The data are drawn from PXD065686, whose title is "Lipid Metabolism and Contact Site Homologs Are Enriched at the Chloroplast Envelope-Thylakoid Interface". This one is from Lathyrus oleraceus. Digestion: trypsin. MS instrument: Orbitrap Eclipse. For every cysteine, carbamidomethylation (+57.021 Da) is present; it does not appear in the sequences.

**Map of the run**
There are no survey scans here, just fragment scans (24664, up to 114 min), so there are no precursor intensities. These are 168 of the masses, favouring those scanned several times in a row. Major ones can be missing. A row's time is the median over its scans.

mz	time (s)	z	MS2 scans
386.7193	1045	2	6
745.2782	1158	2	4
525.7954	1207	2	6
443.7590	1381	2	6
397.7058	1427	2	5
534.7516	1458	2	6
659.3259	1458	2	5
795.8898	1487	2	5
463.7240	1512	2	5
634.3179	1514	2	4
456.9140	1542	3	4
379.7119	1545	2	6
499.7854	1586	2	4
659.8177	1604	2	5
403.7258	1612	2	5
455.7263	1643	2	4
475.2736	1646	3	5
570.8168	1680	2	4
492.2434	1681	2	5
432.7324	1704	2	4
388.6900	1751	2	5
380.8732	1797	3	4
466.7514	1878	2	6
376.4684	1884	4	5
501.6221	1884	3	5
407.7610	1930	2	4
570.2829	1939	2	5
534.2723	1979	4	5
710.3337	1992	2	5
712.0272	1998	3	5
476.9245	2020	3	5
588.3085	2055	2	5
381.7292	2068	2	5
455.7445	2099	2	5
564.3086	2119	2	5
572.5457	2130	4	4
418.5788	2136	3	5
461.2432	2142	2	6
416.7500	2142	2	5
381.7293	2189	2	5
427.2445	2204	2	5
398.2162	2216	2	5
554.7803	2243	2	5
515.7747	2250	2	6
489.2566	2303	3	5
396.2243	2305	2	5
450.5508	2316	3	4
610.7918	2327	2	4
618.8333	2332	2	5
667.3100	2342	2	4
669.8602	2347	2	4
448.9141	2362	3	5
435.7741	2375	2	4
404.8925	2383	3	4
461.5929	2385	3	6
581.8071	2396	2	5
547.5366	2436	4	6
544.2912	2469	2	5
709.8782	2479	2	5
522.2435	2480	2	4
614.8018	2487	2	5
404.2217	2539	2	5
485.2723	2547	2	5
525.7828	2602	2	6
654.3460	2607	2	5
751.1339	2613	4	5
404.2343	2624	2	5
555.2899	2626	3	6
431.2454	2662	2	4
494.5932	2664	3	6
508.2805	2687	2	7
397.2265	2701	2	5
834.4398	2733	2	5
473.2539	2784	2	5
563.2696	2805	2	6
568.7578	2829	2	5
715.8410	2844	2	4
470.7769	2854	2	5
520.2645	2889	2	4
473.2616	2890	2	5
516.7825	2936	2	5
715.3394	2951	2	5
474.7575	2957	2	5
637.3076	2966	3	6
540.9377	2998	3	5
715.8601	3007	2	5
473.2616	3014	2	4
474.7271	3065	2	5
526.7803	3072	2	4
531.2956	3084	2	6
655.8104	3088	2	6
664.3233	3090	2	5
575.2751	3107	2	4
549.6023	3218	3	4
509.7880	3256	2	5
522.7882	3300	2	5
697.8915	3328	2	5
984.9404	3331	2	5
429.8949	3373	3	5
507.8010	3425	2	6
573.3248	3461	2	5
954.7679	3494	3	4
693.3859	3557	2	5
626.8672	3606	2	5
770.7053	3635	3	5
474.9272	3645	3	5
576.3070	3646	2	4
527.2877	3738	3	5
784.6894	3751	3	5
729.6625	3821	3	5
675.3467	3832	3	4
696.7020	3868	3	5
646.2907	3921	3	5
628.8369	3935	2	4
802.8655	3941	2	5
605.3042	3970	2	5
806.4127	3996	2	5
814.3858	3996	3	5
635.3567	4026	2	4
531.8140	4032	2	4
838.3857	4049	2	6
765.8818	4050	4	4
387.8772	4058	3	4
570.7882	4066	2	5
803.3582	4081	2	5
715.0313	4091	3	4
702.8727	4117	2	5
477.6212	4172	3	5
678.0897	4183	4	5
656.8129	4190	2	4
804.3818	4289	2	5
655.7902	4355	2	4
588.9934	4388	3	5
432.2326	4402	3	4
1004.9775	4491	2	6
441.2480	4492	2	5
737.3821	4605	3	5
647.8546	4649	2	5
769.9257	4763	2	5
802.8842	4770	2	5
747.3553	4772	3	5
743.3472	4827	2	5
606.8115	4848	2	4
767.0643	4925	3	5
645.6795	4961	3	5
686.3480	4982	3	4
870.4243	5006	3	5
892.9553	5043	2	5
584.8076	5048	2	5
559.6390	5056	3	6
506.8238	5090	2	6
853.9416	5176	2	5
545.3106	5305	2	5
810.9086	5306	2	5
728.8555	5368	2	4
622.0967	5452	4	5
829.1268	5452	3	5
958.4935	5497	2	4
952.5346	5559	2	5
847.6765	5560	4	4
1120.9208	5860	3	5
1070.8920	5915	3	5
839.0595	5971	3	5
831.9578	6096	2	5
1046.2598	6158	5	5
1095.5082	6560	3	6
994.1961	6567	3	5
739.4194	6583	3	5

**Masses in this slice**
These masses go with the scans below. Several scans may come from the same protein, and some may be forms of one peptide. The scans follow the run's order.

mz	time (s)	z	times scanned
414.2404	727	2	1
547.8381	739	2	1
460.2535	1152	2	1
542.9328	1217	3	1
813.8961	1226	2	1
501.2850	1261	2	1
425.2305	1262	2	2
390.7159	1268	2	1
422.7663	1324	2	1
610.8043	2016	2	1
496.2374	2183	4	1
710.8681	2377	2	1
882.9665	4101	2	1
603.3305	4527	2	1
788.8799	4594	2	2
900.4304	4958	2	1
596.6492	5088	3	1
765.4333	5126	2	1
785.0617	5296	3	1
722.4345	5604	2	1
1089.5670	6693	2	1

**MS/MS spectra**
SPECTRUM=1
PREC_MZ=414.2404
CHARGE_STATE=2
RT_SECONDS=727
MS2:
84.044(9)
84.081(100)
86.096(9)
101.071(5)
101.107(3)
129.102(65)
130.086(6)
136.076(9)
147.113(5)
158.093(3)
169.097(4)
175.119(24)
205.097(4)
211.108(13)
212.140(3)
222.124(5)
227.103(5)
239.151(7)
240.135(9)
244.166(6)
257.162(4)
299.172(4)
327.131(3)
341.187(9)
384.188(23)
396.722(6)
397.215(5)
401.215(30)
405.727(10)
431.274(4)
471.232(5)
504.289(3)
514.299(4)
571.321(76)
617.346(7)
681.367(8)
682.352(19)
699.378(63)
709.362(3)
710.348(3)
Plausible peptides:
1. KQGIPER [0.99]
From: Phytoene dehydrogenase (KIW84_052927, A0A9D4WQ12)
Peak annotations: 175.119 y1, 401.215 y3, 514.299 y4, 571.321 y5, 699.378 y6, 257.162 b2, 158.093 y1-17, 384.188 y3-17, 681.367 y6-18, 682.352 y6-17, 341.187 y6-18(2+), 239.151 b2-18, 240.135 b2-17, 101.107 a1, 405.727 precursor-17(2+), 227.103 PE internal, 299.172 QGI internal, 84.044 Imm-E-18, 84.081 Imm-K-17, 86.096 Imm-L/I, 101.071 Imm-Q

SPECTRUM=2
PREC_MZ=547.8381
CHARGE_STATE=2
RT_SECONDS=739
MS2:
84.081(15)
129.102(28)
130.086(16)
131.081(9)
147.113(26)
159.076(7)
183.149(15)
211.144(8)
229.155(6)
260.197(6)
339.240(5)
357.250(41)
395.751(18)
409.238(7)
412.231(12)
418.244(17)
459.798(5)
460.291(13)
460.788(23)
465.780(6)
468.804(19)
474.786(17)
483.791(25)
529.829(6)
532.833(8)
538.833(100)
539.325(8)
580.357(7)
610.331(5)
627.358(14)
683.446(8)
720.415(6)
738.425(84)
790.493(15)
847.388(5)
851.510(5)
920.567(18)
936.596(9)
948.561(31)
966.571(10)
Plausible peptides:
1. ASPRPTKPLK [0.99]
From: Phytoene dehydrogenase (KIW84_052927, A0A9D4WQ12)
Peak annotations: 147.113 y1, 260.197 y2, 357.250 y3, 683.446 y6, 936.596 y8, 468.804 y8(2+), 159.076 b2, 412.231 b4, 610.331 b6, 738.425 b7, 418.244 b8(2+), 948.561 b9, 474.786 b9(2+), 129.102 y1-18, 130.086 y1-17, 339.240 y3-18, 459.798 y8-18(2+), 460.291 y8-17(2+), 720.415 b7-18, 409.238 b8-18(2+), 465.780 b9-18(2+), 131.081 a2, 920.567 a9, 538.833 precursor-18(2+), 539.325 precursor-17(2+), 183.149 PL-28 internal, 211.144 PL internal, 580.357 PRPTK internal, 84.081 Imm-K-17

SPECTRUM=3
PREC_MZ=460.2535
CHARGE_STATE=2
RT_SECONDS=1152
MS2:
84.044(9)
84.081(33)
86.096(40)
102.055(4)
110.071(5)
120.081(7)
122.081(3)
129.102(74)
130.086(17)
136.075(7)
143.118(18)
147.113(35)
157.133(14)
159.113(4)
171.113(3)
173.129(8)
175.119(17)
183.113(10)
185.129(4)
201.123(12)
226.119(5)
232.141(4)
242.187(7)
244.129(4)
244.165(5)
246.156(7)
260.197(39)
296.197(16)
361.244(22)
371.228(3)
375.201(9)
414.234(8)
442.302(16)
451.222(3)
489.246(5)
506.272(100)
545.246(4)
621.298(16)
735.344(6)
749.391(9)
Plausible peptides:
1. GLKDPSFR [0.95]
From: Protein root UVB sensitive 5 (KIW84_034206, A0A9D4Y0P6)
Peak annotations: 175.119 y1, 506.272 y4, 621.298 y5, 749.391 y6, 375.201 y6(2+), 171.113 b2, 414.234 b4, 489.246 y4-17, 143.118 a2, 84.081 Imm-K-17, 86.096 Imm-L/I, 120.081 Imm-F

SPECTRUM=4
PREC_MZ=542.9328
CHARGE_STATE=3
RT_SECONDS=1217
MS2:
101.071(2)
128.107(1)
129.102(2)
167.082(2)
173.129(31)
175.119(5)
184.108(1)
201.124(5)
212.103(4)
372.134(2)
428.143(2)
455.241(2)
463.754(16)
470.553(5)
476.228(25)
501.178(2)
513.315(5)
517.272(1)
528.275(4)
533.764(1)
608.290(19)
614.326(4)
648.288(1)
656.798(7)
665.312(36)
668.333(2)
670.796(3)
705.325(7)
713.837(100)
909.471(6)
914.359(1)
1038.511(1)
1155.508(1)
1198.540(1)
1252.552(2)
Plausible peptides:
1. TVPNCEPCRPIQR [0.99]
From: Phytoene dehydrogenase (KIW84_052927, A0A9D4WQ12)
Peak annotations: 175.119 y1, 513.315 y4, 463.754 y7(2+), 528.275 y8(2+), 608.290 y9(2+), 665.312 y10(2+), 713.837 y11(2+), 476.228 y11(3+), 201.124 b2, 909.471 y7-17, 455.241 y7-17(2+), 1038.511 y8-17, 1198.540 y9-17, 656.798 y10-17(2+), 705.325 y11-17(2+), 173.129 a2, 184.108 PN-28 internal, 212.103 PN internal, 372.134 PNC internal, 501.178 PNCE internal, 101.071 Imm-Q

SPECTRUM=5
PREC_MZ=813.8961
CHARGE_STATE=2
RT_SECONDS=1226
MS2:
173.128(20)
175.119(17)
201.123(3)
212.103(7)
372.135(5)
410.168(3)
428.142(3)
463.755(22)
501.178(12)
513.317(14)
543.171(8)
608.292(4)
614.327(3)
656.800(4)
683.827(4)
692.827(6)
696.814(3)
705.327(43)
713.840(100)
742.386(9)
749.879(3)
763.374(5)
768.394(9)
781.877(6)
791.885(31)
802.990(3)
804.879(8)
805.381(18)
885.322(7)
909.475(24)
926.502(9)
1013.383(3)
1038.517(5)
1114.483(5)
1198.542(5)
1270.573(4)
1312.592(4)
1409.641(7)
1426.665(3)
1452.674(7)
The same neutral mass as scan 4, in a different charge state and at about the same time. Shared peaks include scan 4's b2, y1, y4, y7(2+), y9(2+) and y11(2+).
Plausible peptides:
1. TVPNCEPCRPIQR [0.99]
From: Phytoene dehydrogenase (KIW84_052927, A0A9D4WQ12)
Peak annotations: 175.119 y1, 513.317 y4, 926.502 y7, 463.755 y7(2+), 608.292 y9(2+), 1426.665 y11, 713.840 y11(2+), 763.374 y12(2+), 201.123 b2, 1114.483 b9, 1452.674 b12, 909.475 y7-17, 1038.517 y8-17, 1198.542 y9-17, 1312.592 y10-17, 656.800 y10-17(2+), 1409.641 y11-17, 705.327 y11-17(2+), 173.128 a2, 805.381 precursor-17(2+), 212.103 PN internal, 372.135 PNC internal, 501.178 PNCE internal

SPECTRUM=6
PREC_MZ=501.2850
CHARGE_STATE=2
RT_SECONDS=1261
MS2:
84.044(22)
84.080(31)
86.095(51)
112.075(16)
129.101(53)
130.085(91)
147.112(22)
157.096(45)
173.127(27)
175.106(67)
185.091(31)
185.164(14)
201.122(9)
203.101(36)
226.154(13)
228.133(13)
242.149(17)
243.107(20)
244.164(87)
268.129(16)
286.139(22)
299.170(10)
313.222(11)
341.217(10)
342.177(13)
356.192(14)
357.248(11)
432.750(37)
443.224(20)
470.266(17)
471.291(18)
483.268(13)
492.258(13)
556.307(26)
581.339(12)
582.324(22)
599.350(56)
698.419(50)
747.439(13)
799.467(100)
Plausible peptides:
1. TTTVQNLPK [0.99]
From: Photosystem II core complex proteins psbY, chloroplastic (KIW84_052809, A0A9D4WNL0)
Peak annotations: 147.112 y1, 244.164 y2, 357.248 y3, 471.291 y4, 599.350 y5, 698.419 y6, 799.467 y7, 203.101 b2, 129.101 y1-18, 130.085 y1-17, 226.154 y2-18, 582.324 y5-17, 185.091 b2-18, 286.139 b3-18, 175.106 a2, 173.127 TV-28 internal, 201.122 TV internal, 228.133 VQ internal, 243.107 QN internal, 342.177 VQN internal, 356.192 QNL internal, 443.224 TVQN internal, 84.044 Imm-Q-17, 84.080 Imm-K-17, 86.095 Imm-L/I

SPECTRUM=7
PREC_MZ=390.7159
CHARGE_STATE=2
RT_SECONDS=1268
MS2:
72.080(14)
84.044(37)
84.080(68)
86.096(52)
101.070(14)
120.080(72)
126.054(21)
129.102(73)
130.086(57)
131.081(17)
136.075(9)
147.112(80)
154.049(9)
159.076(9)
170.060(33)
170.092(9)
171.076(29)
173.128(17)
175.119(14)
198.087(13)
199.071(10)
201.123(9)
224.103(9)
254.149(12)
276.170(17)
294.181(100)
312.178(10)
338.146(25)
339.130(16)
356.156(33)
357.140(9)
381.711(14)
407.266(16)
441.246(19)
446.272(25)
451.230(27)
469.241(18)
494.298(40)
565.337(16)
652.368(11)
Plausible peptides:
1. QSASIFK [0.99]
From: Uncharacterized protein (KIW84_060619, A0A9D5A444)
Peak annotations: 147.112 y1, 294.181 y2, 407.266 y3, 494.298 y4, 565.337 y5, 652.368 y6, 129.102 y1-18, 130.086 y1-17, 276.170 y2-18, 198.087 b2-18, 199.071 b2-17, 356.156 b4-18, 357.140 b4-17, 469.241 b5-18, 101.070 a1, 381.711 precursor-18(2+), 131.081 SA-28 internal, 159.076 SA internal, 173.128 SI-28 internal, 201.123 SI internal, 84.044 Imm-Q-17, 84.080 Imm-K-17, 86.096 Imm-L/I, 120.080 Imm-F

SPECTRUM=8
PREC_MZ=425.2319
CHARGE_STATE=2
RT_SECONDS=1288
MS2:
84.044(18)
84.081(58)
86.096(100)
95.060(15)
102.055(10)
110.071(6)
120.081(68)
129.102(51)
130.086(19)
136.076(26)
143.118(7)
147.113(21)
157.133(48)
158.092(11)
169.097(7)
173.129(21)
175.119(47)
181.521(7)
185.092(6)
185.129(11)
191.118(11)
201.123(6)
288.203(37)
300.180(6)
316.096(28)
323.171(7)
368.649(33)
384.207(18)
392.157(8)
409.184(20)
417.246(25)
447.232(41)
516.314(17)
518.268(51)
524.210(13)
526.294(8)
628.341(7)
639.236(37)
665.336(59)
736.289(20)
Plausible peptides:
1. ALFAGSQR [0.98]
From: Probable glucan 1,3-alpha-glucosidase (KIW84_051910, A0A9D5AGN1)
Peak annotations: 175.119 y1, 447.232 y4, 518.268 y5, 665.336 y6, 185.129 b2, 158.092 y1-17, 157.133 a2, 84.044 Imm-Q-17, 86.096 Imm-L/I, 120.081 Imm-F

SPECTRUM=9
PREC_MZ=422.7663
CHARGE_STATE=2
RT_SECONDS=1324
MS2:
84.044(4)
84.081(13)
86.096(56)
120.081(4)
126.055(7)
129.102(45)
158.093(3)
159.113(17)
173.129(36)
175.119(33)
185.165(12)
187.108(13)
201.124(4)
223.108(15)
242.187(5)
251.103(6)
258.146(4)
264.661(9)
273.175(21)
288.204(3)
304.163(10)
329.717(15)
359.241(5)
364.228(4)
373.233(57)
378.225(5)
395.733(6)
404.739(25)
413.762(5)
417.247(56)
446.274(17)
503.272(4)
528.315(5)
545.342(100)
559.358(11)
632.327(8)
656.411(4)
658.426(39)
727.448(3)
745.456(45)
Plausible peptides:
1. VSIKLER [0.99]
From: 30S ribosomal protein S16 (KIW84_063575, A0A9D4WA72)
Peak annotations: 175.119 y1, 304.163 y2, 417.247 y3, 545.342 y4, 273.175 y4(2+), 658.426 y5, 329.717 y5(2+), 745.456 y6, 373.233 y6(2+), 187.108 b2, 158.093 y1-17, 528.315 y4-17, 264.661 y4-17(2+), 727.448 y6-18, 364.228 y6-18(2+), 159.113 a2, 413.762 precursor-18(2+), 173.129 SI-28 internal, 201.124 SI internal, 242.187 IK internal, 84.044 Imm-E-18, 84.081 Imm-K-17, 86.096 Imm-L/I

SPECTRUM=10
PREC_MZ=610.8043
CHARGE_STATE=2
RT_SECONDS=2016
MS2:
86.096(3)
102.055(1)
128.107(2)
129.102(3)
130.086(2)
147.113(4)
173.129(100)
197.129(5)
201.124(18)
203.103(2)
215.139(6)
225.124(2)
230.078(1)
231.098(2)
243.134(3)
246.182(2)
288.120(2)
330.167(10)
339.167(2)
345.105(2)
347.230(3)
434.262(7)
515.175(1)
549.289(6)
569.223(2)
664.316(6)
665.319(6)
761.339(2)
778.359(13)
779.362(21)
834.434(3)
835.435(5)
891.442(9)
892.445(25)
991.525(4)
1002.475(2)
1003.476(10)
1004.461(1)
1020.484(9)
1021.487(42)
Plausible peptides:
1. SIELNDDSTVK [0.99]
From: Phytoene dehydrogenase (KIW84_052927, A0A9D4WQ12)
Peak annotations: 147.113 y1, 246.182 y2, 347.230 y3, 434.262 y4, 549.289 y5, 664.316 y6, 778.359 y7, 891.442 y8, 1020.484 y9, 201.124 b2, 330.167 b3, 129.102 y1-18, 130.086 y1-17, 761.339 y7-17, 1002.475 y9-18, 173.129 a2, 215.139 IE-28 internal, 225.124 IE-18 internal, 230.078 ND internal, 243.134 IE internal, 345.105 NDD internal, 86.096 Imm-L/I, 102.055 Imm-E

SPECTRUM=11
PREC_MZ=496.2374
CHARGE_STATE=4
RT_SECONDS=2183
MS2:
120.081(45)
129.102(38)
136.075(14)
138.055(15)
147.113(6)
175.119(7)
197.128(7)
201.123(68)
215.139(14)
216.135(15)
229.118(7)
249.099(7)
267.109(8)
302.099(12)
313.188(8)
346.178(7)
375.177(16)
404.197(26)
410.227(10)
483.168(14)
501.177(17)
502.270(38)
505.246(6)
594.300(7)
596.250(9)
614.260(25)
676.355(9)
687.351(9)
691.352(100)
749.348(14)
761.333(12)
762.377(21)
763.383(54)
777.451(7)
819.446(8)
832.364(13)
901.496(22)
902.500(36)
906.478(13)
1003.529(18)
Plausible peptides:
1. EHSM[+15.9949]IFAM[+15.9949]PSKPGQFSR [0.99]
From: Phytoene dehydrogenase (KIW84_052927, A0A9D4WQ12)
Peak annotations: 175.119 y1, 594.300 y5, 691.352 y6, 346.178 y6(2+), 819.446 y7, 410.227 y7(2+), 906.478 y8, 1003.529 y9, 502.270 y9(2+), 267.109 b2, 501.177 b4, 614.260 b5, 761.333 b6, 832.364 b7, 249.099 b2-18, 483.168 b4-18, 596.250 b5-18, 216.135 SK internal, 313.188 PSK internal, 120.081 Imm-F

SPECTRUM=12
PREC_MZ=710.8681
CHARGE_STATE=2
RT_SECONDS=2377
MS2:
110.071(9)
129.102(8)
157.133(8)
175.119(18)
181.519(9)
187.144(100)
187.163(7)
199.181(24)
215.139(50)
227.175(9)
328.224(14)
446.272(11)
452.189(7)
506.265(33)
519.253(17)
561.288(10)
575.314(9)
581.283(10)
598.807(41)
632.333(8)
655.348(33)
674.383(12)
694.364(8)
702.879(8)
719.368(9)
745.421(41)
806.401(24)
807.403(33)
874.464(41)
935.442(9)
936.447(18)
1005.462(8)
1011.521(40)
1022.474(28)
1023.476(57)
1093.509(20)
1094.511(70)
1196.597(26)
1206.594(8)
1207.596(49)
Plausible peptides:
1. TIIASESSISQER [0.99]
From: NAC domain-containing protein (KIW84_021949, A0A9D5B9A5)
Peak annotations: 175.119 y1, 519.253 y4, 632.333 y5, 719.368 y6, 806.401 y7, 935.442 y8, 1022.474 y9, 1093.509 y10, 1206.594 y11, 215.139 b2, 328.224 b3, 187.144 a2

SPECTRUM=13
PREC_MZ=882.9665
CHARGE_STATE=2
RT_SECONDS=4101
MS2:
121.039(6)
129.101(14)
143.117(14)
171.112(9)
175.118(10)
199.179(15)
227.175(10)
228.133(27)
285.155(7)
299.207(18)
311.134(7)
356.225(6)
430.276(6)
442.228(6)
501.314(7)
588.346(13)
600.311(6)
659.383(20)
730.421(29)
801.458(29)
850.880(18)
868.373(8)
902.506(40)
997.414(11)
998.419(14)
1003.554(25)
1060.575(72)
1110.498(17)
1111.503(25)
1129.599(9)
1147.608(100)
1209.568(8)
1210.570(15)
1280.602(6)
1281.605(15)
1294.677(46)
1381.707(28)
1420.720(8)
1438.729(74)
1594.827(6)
Plausible peptides:
1. AVGVGSFSGTTAAASAAAIR [0.99]
From: Protein root UVB sensitive 5 (KIW84_034206, A0A9D4Y0P6)
Peak annotations: 175.118 y1, 430.276 y4, 501.314 y5, 588.346 y6, 659.383 y7, 730.421 y8, 801.458 y9, 902.506 y10, 1003.554 y11, 1060.575 y12, 1147.608 y13, 1294.677 y14, 1381.707 y15, 1438.729 y16, 1594.827 y18, 171.112 b2, 228.133 b3, 1129.599 y13-18, 1420.720 y16-18, 600.311 b7-18, 143.117 a2

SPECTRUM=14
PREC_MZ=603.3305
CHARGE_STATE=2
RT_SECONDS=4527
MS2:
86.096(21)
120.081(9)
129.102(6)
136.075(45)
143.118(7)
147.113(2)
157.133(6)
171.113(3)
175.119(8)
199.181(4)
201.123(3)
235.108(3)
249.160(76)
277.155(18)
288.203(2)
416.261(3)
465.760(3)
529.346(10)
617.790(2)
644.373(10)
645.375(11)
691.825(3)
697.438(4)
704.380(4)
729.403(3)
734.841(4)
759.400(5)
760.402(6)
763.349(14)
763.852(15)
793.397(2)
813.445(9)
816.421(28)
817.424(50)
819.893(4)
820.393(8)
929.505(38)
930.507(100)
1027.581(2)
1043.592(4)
Plausible peptides:
1. YILGDDLQLR [0.99]
From: Protein root UVB sensitive 5 (KIW84_034206, A0A9D4Y0P6)
Peak annotations: 175.119 y1, 288.203 y2, 416.261 y3, 529.346 y4, 644.373 y5, 759.400 y6, 816.421 y7, 929.505 y8, 277.155 b2, 249.160 a2, 143.118 LG-28 internal, 171.113 LG internal, 86.096 Imm-L/I, 136.075 Imm-Y

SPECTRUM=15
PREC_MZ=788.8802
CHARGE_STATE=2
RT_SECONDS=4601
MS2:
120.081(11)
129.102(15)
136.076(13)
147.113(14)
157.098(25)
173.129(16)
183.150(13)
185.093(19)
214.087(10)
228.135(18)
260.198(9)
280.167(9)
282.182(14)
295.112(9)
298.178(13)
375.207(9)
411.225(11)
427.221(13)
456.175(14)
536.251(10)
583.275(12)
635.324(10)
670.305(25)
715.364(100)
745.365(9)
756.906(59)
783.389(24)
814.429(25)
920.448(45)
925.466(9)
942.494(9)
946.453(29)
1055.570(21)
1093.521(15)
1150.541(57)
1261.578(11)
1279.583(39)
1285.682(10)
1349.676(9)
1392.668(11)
Plausible peptides:
1. SPIEGFYLSGDYTK [0.99]
From: Phytoene dehydrogenase (KIW84_052927, A0A9D4WQ12)
Peak annotations: 147.113 y1, 411.225 y3, 583.275 y5, 670.305 y6, 783.389 y7, 946.453 y8, 1093.521 y9, 1150.541 y10, 1279.583 y11, 1392.668 y12, 745.365 y13(2+), 185.093 b2, 298.178 b3, 427.221 b4, 129.102 y1-18, 1261.578 y11-18, 280.167 b3-18, 157.098 a2, 120.081 Imm-F, 136.076 Imm-Y
Another precursor seems to contribute: VQFM[+15.9949]LQVPQDDIK [z=2] - 228.135 b2, 260.198 y2, 635.324 b5, 715.364 y6, 814.429 y7, 942.494 y8, 1055.570 y9, 1349.676 y11

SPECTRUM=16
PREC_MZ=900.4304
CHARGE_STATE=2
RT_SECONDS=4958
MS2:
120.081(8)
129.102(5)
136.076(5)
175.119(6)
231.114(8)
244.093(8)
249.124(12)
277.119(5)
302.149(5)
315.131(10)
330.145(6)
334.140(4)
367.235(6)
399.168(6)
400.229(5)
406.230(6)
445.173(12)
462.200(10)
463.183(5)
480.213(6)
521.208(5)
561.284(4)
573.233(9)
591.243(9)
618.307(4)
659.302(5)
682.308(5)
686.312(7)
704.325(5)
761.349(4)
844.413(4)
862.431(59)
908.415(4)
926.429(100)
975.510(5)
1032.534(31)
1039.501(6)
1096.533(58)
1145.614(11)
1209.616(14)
Plausible peptides:
1. EFADQIGIPFM[+15.9949]ETSAK [0.99]
From: Ras- protein RABD2a (KIW84_046334, A0A9D5AYG3)
Peak annotations: 406.230 y4, 682.308 y6, 926.429 y8, 1039.501 y9, 1096.533 y10, 1209.616 y11, 277.119 b2, 463.183 b4, 591.243 b5, 704.325 b6, 761.349 b7, 129.102 y1-18, 618.307 y6-64, 862.431 y8-64, 908.415 y8-18, 975.510 y9-64, 1032.534 y10-64, 1145.614 y11-64, 330.145 b3-18, 445.173 b4-18, 573.233 b5-18, 686.312 b6-18, 249.124 a2, 244.093 DQ internal, 315.131 ADQ internal, 334.140 FAD internal, 462.200 FADQ internal, 521.208 PFM[+15.9949]E internal, 120.081 Imm-F

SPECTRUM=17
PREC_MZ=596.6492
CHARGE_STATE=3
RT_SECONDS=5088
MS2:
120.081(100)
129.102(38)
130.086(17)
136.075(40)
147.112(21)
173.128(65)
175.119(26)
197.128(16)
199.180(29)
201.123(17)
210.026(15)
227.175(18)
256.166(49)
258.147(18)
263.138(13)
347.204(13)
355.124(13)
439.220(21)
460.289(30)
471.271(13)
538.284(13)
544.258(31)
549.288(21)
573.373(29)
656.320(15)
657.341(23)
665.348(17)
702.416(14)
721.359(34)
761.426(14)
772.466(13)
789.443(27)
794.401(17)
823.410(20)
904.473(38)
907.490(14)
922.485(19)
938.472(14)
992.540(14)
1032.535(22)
Plausible peptides:
1. LCAQAIVQDSELLTAR [0.99]
From: Phytoene dehydrogenase (KIW84_052927, A0A9D4WQ12)
Peak annotations: 175.119 y1, 347.204 y3, 460.289 y4, 573.373 y5, 702.416 y6, 789.443 y7, 904.473 y8, 1032.535 y9, 544.258 b5, 657.341 b6

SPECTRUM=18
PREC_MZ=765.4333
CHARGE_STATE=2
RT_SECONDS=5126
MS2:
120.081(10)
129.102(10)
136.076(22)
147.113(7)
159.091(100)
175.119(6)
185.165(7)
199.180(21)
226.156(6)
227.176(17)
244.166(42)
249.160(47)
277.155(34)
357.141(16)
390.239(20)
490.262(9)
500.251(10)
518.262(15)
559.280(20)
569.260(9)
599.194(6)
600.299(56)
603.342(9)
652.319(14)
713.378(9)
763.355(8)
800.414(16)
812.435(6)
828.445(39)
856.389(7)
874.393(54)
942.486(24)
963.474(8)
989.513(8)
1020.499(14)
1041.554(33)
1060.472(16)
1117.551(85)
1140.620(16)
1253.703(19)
Plausible peptides:
1. YILVVNPQLDDLK [0.99]
From: Protein root UVB sensitive 5 (KIW84_034206, A0A9D4Y0P6)
Peak annotations: 147.113 y1, 603.342 y5, 828.445 y7, 942.486 y8, 1041.554 y9, 1140.620 y10, 1253.703 y11, 277.155 b2, 390.239 b3, 129.102 y1-18, 713.378 y6-18, 249.160 a2, 569.260 PQLDD internal, 136.076 Imm-Y
Another precursor seems to contribute: LLWPGYSLPGSDPK [z=2] - 227.176 b2, 244.166 y2, 600.299 y6, 800.414 y8, 963.474 y9, 1020.499 y10, 1117.551 y11

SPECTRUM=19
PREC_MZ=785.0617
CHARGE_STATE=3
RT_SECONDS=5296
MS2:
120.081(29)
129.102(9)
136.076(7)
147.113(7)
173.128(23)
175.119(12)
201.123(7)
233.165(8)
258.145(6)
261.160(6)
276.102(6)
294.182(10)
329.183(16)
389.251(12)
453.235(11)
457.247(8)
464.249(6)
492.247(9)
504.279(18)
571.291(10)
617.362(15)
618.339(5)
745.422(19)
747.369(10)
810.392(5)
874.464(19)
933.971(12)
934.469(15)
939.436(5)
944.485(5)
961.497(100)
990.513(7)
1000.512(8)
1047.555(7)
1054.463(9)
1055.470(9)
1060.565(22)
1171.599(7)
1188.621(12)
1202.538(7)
Plausible peptides:
1. IGSAFAAELGTM[+15.9949]QVSEQIDTLR [0.99]
From: Protein TRIGALACTOSYLDIACYLGLYCEROL 1 (KIW84_056171, A0A9D4WXI2)
Peak annotations: 175.119 y1, 389.251 y3, 504.279 y4, 617.362 y5, 745.422 y6, 874.464 y7, 961.497 y8, 1060.565 y9, 1188.621 y10, 258.145 b3, 329.183 b4, 747.369 b8, 1171.599 y10-17, 1000.512 b11-18, 276.102 M[+15.9949]Q internal, 120.081 Imm-F

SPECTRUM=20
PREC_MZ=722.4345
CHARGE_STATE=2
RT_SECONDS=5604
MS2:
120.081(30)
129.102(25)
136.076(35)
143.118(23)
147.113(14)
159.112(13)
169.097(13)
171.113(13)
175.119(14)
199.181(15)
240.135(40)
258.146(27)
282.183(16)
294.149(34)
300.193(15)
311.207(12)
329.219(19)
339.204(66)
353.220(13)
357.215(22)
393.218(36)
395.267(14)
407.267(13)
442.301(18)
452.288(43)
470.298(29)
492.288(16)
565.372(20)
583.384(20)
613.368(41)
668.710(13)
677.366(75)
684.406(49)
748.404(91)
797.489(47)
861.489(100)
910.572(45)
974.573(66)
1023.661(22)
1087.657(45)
Plausible peptides:
1. GLSVLILAGQVVM[+15.9949]K [0.99]
From: Protein TRIGALACTOSYLDIACYLGLYCEROL 1 (KIW84_056171, A0A9D4WXI2)
Peak annotations: 147.113 y1, 294.149 y2, 393.218 y3, 492.288 y4, 677.366 y6, 748.404 y7, 861.489 y8, 974.573 y9, 1087.657 y10, 171.113 b2, 258.146 b3, 357.215 b4, 470.298 b5, 583.384 b6, 129.102 y1-18, 613.368 y6-64, 684.406 y7-64, 797.489 y8-64, 910.572 y9-64, 1023.661 y10-64, 240.135 b3-18, 339.204 b4-18, 452.288 b5-18, 565.372 b6-18, 143.118 a2, 329.219 a4, 442.301 a5, 282.183 LSV-18 internal, 300.193 LSV internal

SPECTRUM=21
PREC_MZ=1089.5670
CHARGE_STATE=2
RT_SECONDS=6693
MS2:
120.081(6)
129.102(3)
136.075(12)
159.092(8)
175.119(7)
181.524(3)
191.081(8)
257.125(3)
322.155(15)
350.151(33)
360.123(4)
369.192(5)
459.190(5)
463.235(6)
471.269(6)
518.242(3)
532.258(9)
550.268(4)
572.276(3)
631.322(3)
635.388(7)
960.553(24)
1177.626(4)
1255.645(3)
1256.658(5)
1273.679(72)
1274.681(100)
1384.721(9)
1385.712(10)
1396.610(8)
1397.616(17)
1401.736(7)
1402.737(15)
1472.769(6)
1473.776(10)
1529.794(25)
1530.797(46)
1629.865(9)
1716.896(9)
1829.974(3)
Plausible peptides:
1. YWLSVGAQPSEPVESLLFR [0.99]
From: 30S ribosomal protein S16 (KIW84_063575, A0A9D4WA72)
Peak annotations: 175.119 y1, 635.388 y5, 960.553 y8, 1273.679 y11, 1401.736 y12, 1472.769 y13, 1529.794 y14, 350.151 b2, 463.235 b3, 550.268 b4, 1256.658 y11-17, 1384.721 y12-17, 532.258 b4-18, 631.322 b5-18, 322.155 a2, 257.125 GAQ internal, 120.081 Imm-F, 136.075 Imm-Y, 159.092 Imm-W, 1274.681 y11 M+1, 1473.776 y13 M+1, 1530.797 y14 M+1

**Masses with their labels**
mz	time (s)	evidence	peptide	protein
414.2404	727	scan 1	KQGIPER	Phytoene dehydrogenase (A0A9D4WQ12)
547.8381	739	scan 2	ASPRPTKPLK	Phytoene dehydrogenase (A0A9D4WQ12)
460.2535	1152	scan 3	GLKDPSFR	Protein root UVB sensitive 5 (A0A9D4Y0P6)
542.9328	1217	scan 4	TVPNCEPCRPIQR	Phytoene dehydrogenase (A0A9D4WQ12)
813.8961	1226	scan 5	TVPNCEPCRPIQR	Phytoene dehydrogenase (A0A9D4WQ12)
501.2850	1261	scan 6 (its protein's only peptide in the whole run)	TTTVQNLPK	Photosystem II core complex proteins psbY, chloroplastic (A0A9D4WNL0) (rests on one peptide)
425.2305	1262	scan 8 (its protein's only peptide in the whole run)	ALFAGSQR	Probable glucan 1,3-alpha-glucosidase (A0A9D5AGN1) (rests on one peptide)
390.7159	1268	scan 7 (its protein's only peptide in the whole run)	QSASIFK	Uncharacterized protein (A0A9D5A444) (rests on one peptide)
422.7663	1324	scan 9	VSIKLER	30S ribosomal protein S16 (A0A9D4WA72)
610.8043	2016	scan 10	SIELNDDSTVK	Phytoene dehydrogenase (A0A9D4WQ12)
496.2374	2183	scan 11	EHSM[+15.9949]IFAM[+15.9949]PSKPGQFSR	Phytoene dehydrogenase (A0A9D4WQ12)
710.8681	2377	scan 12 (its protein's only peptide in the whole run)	TIIASESSISQER	NAC domain-containing protein (A0A9D5B9A5) (rests on one peptide)
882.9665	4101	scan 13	AVGVGSFSGTTAAASAAAIR	Protein root UVB sensitive 5 (A0A9D4Y0P6)
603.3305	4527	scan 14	YILGDDLQLR	Protein root UVB sensitive 5 (A0A9D4Y0P6)
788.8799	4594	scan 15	SPIEGFYLSGDYTK	Phytoene dehydrogenase (A0A9D4WQ12)
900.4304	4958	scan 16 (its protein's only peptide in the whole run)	EFADQIGIPFM[+15.9949]ETSAK	Ras- protein RABD2a (A0A9D5AYG3) (rests on one peptide)
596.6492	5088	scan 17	LCAQAIVQDSELLTAR	Phytoene dehydrogenase (A0A9D4WQ12)
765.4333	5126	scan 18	YILVVNPQLDDLK	Protein root UVB sensitive 5 (A0A9D4Y0P6)
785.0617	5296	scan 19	IGSAFAAELGTM[+15.9949]QVSEQIDTLR	Protein TRIGALACTOSYLDIACYLGLYCEROL 1 (A0A9D4WXI2)
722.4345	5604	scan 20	GLSVLILAGQVVM[+15.9949]K	Protein TRIGALACTOSYLDIACYLGLYCEROL 1 (A0A9D4WXI2)
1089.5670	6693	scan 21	YWLSVGAQPSEPVESLLFR	30S ribosomal protein S16 (A0A9D4WA72)

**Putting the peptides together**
- Scans 1, 2, 4, 5, 10, 11, 15 and 17: 7 peptides of Phytoene dehydrogenase (KIW84_052927, A0A9D4WQ12). These scans cover residues 103-112, 191-207, 268-274, 350-360, 514-540 and 556-571 of its 582 residues.
- Scans 3, 13, 14 and 18: 4 peptides of Protein root UVB sensitive 5 (KIW84_034206, A0A9D4Y0P6). These scans cover residues 74-83, 159-178, 270-277 and 426-438 of its 520 residues.
- Scans 9 and 21: 2 peptides of 30S ribosomal protein S16 (KIW84_063575, A0A9D4WA72). These scans cover residues 52-58 and 61-79 of its 181 residues.
- Scans 19 and 20: 2 peptides of Protein TRIGALACTOSYLDIACYLGLYCEROL 1 (KIW84_056171, A0A9D4WXI2). These scans cover residues 107-120 and 199-220 of its 355 residues.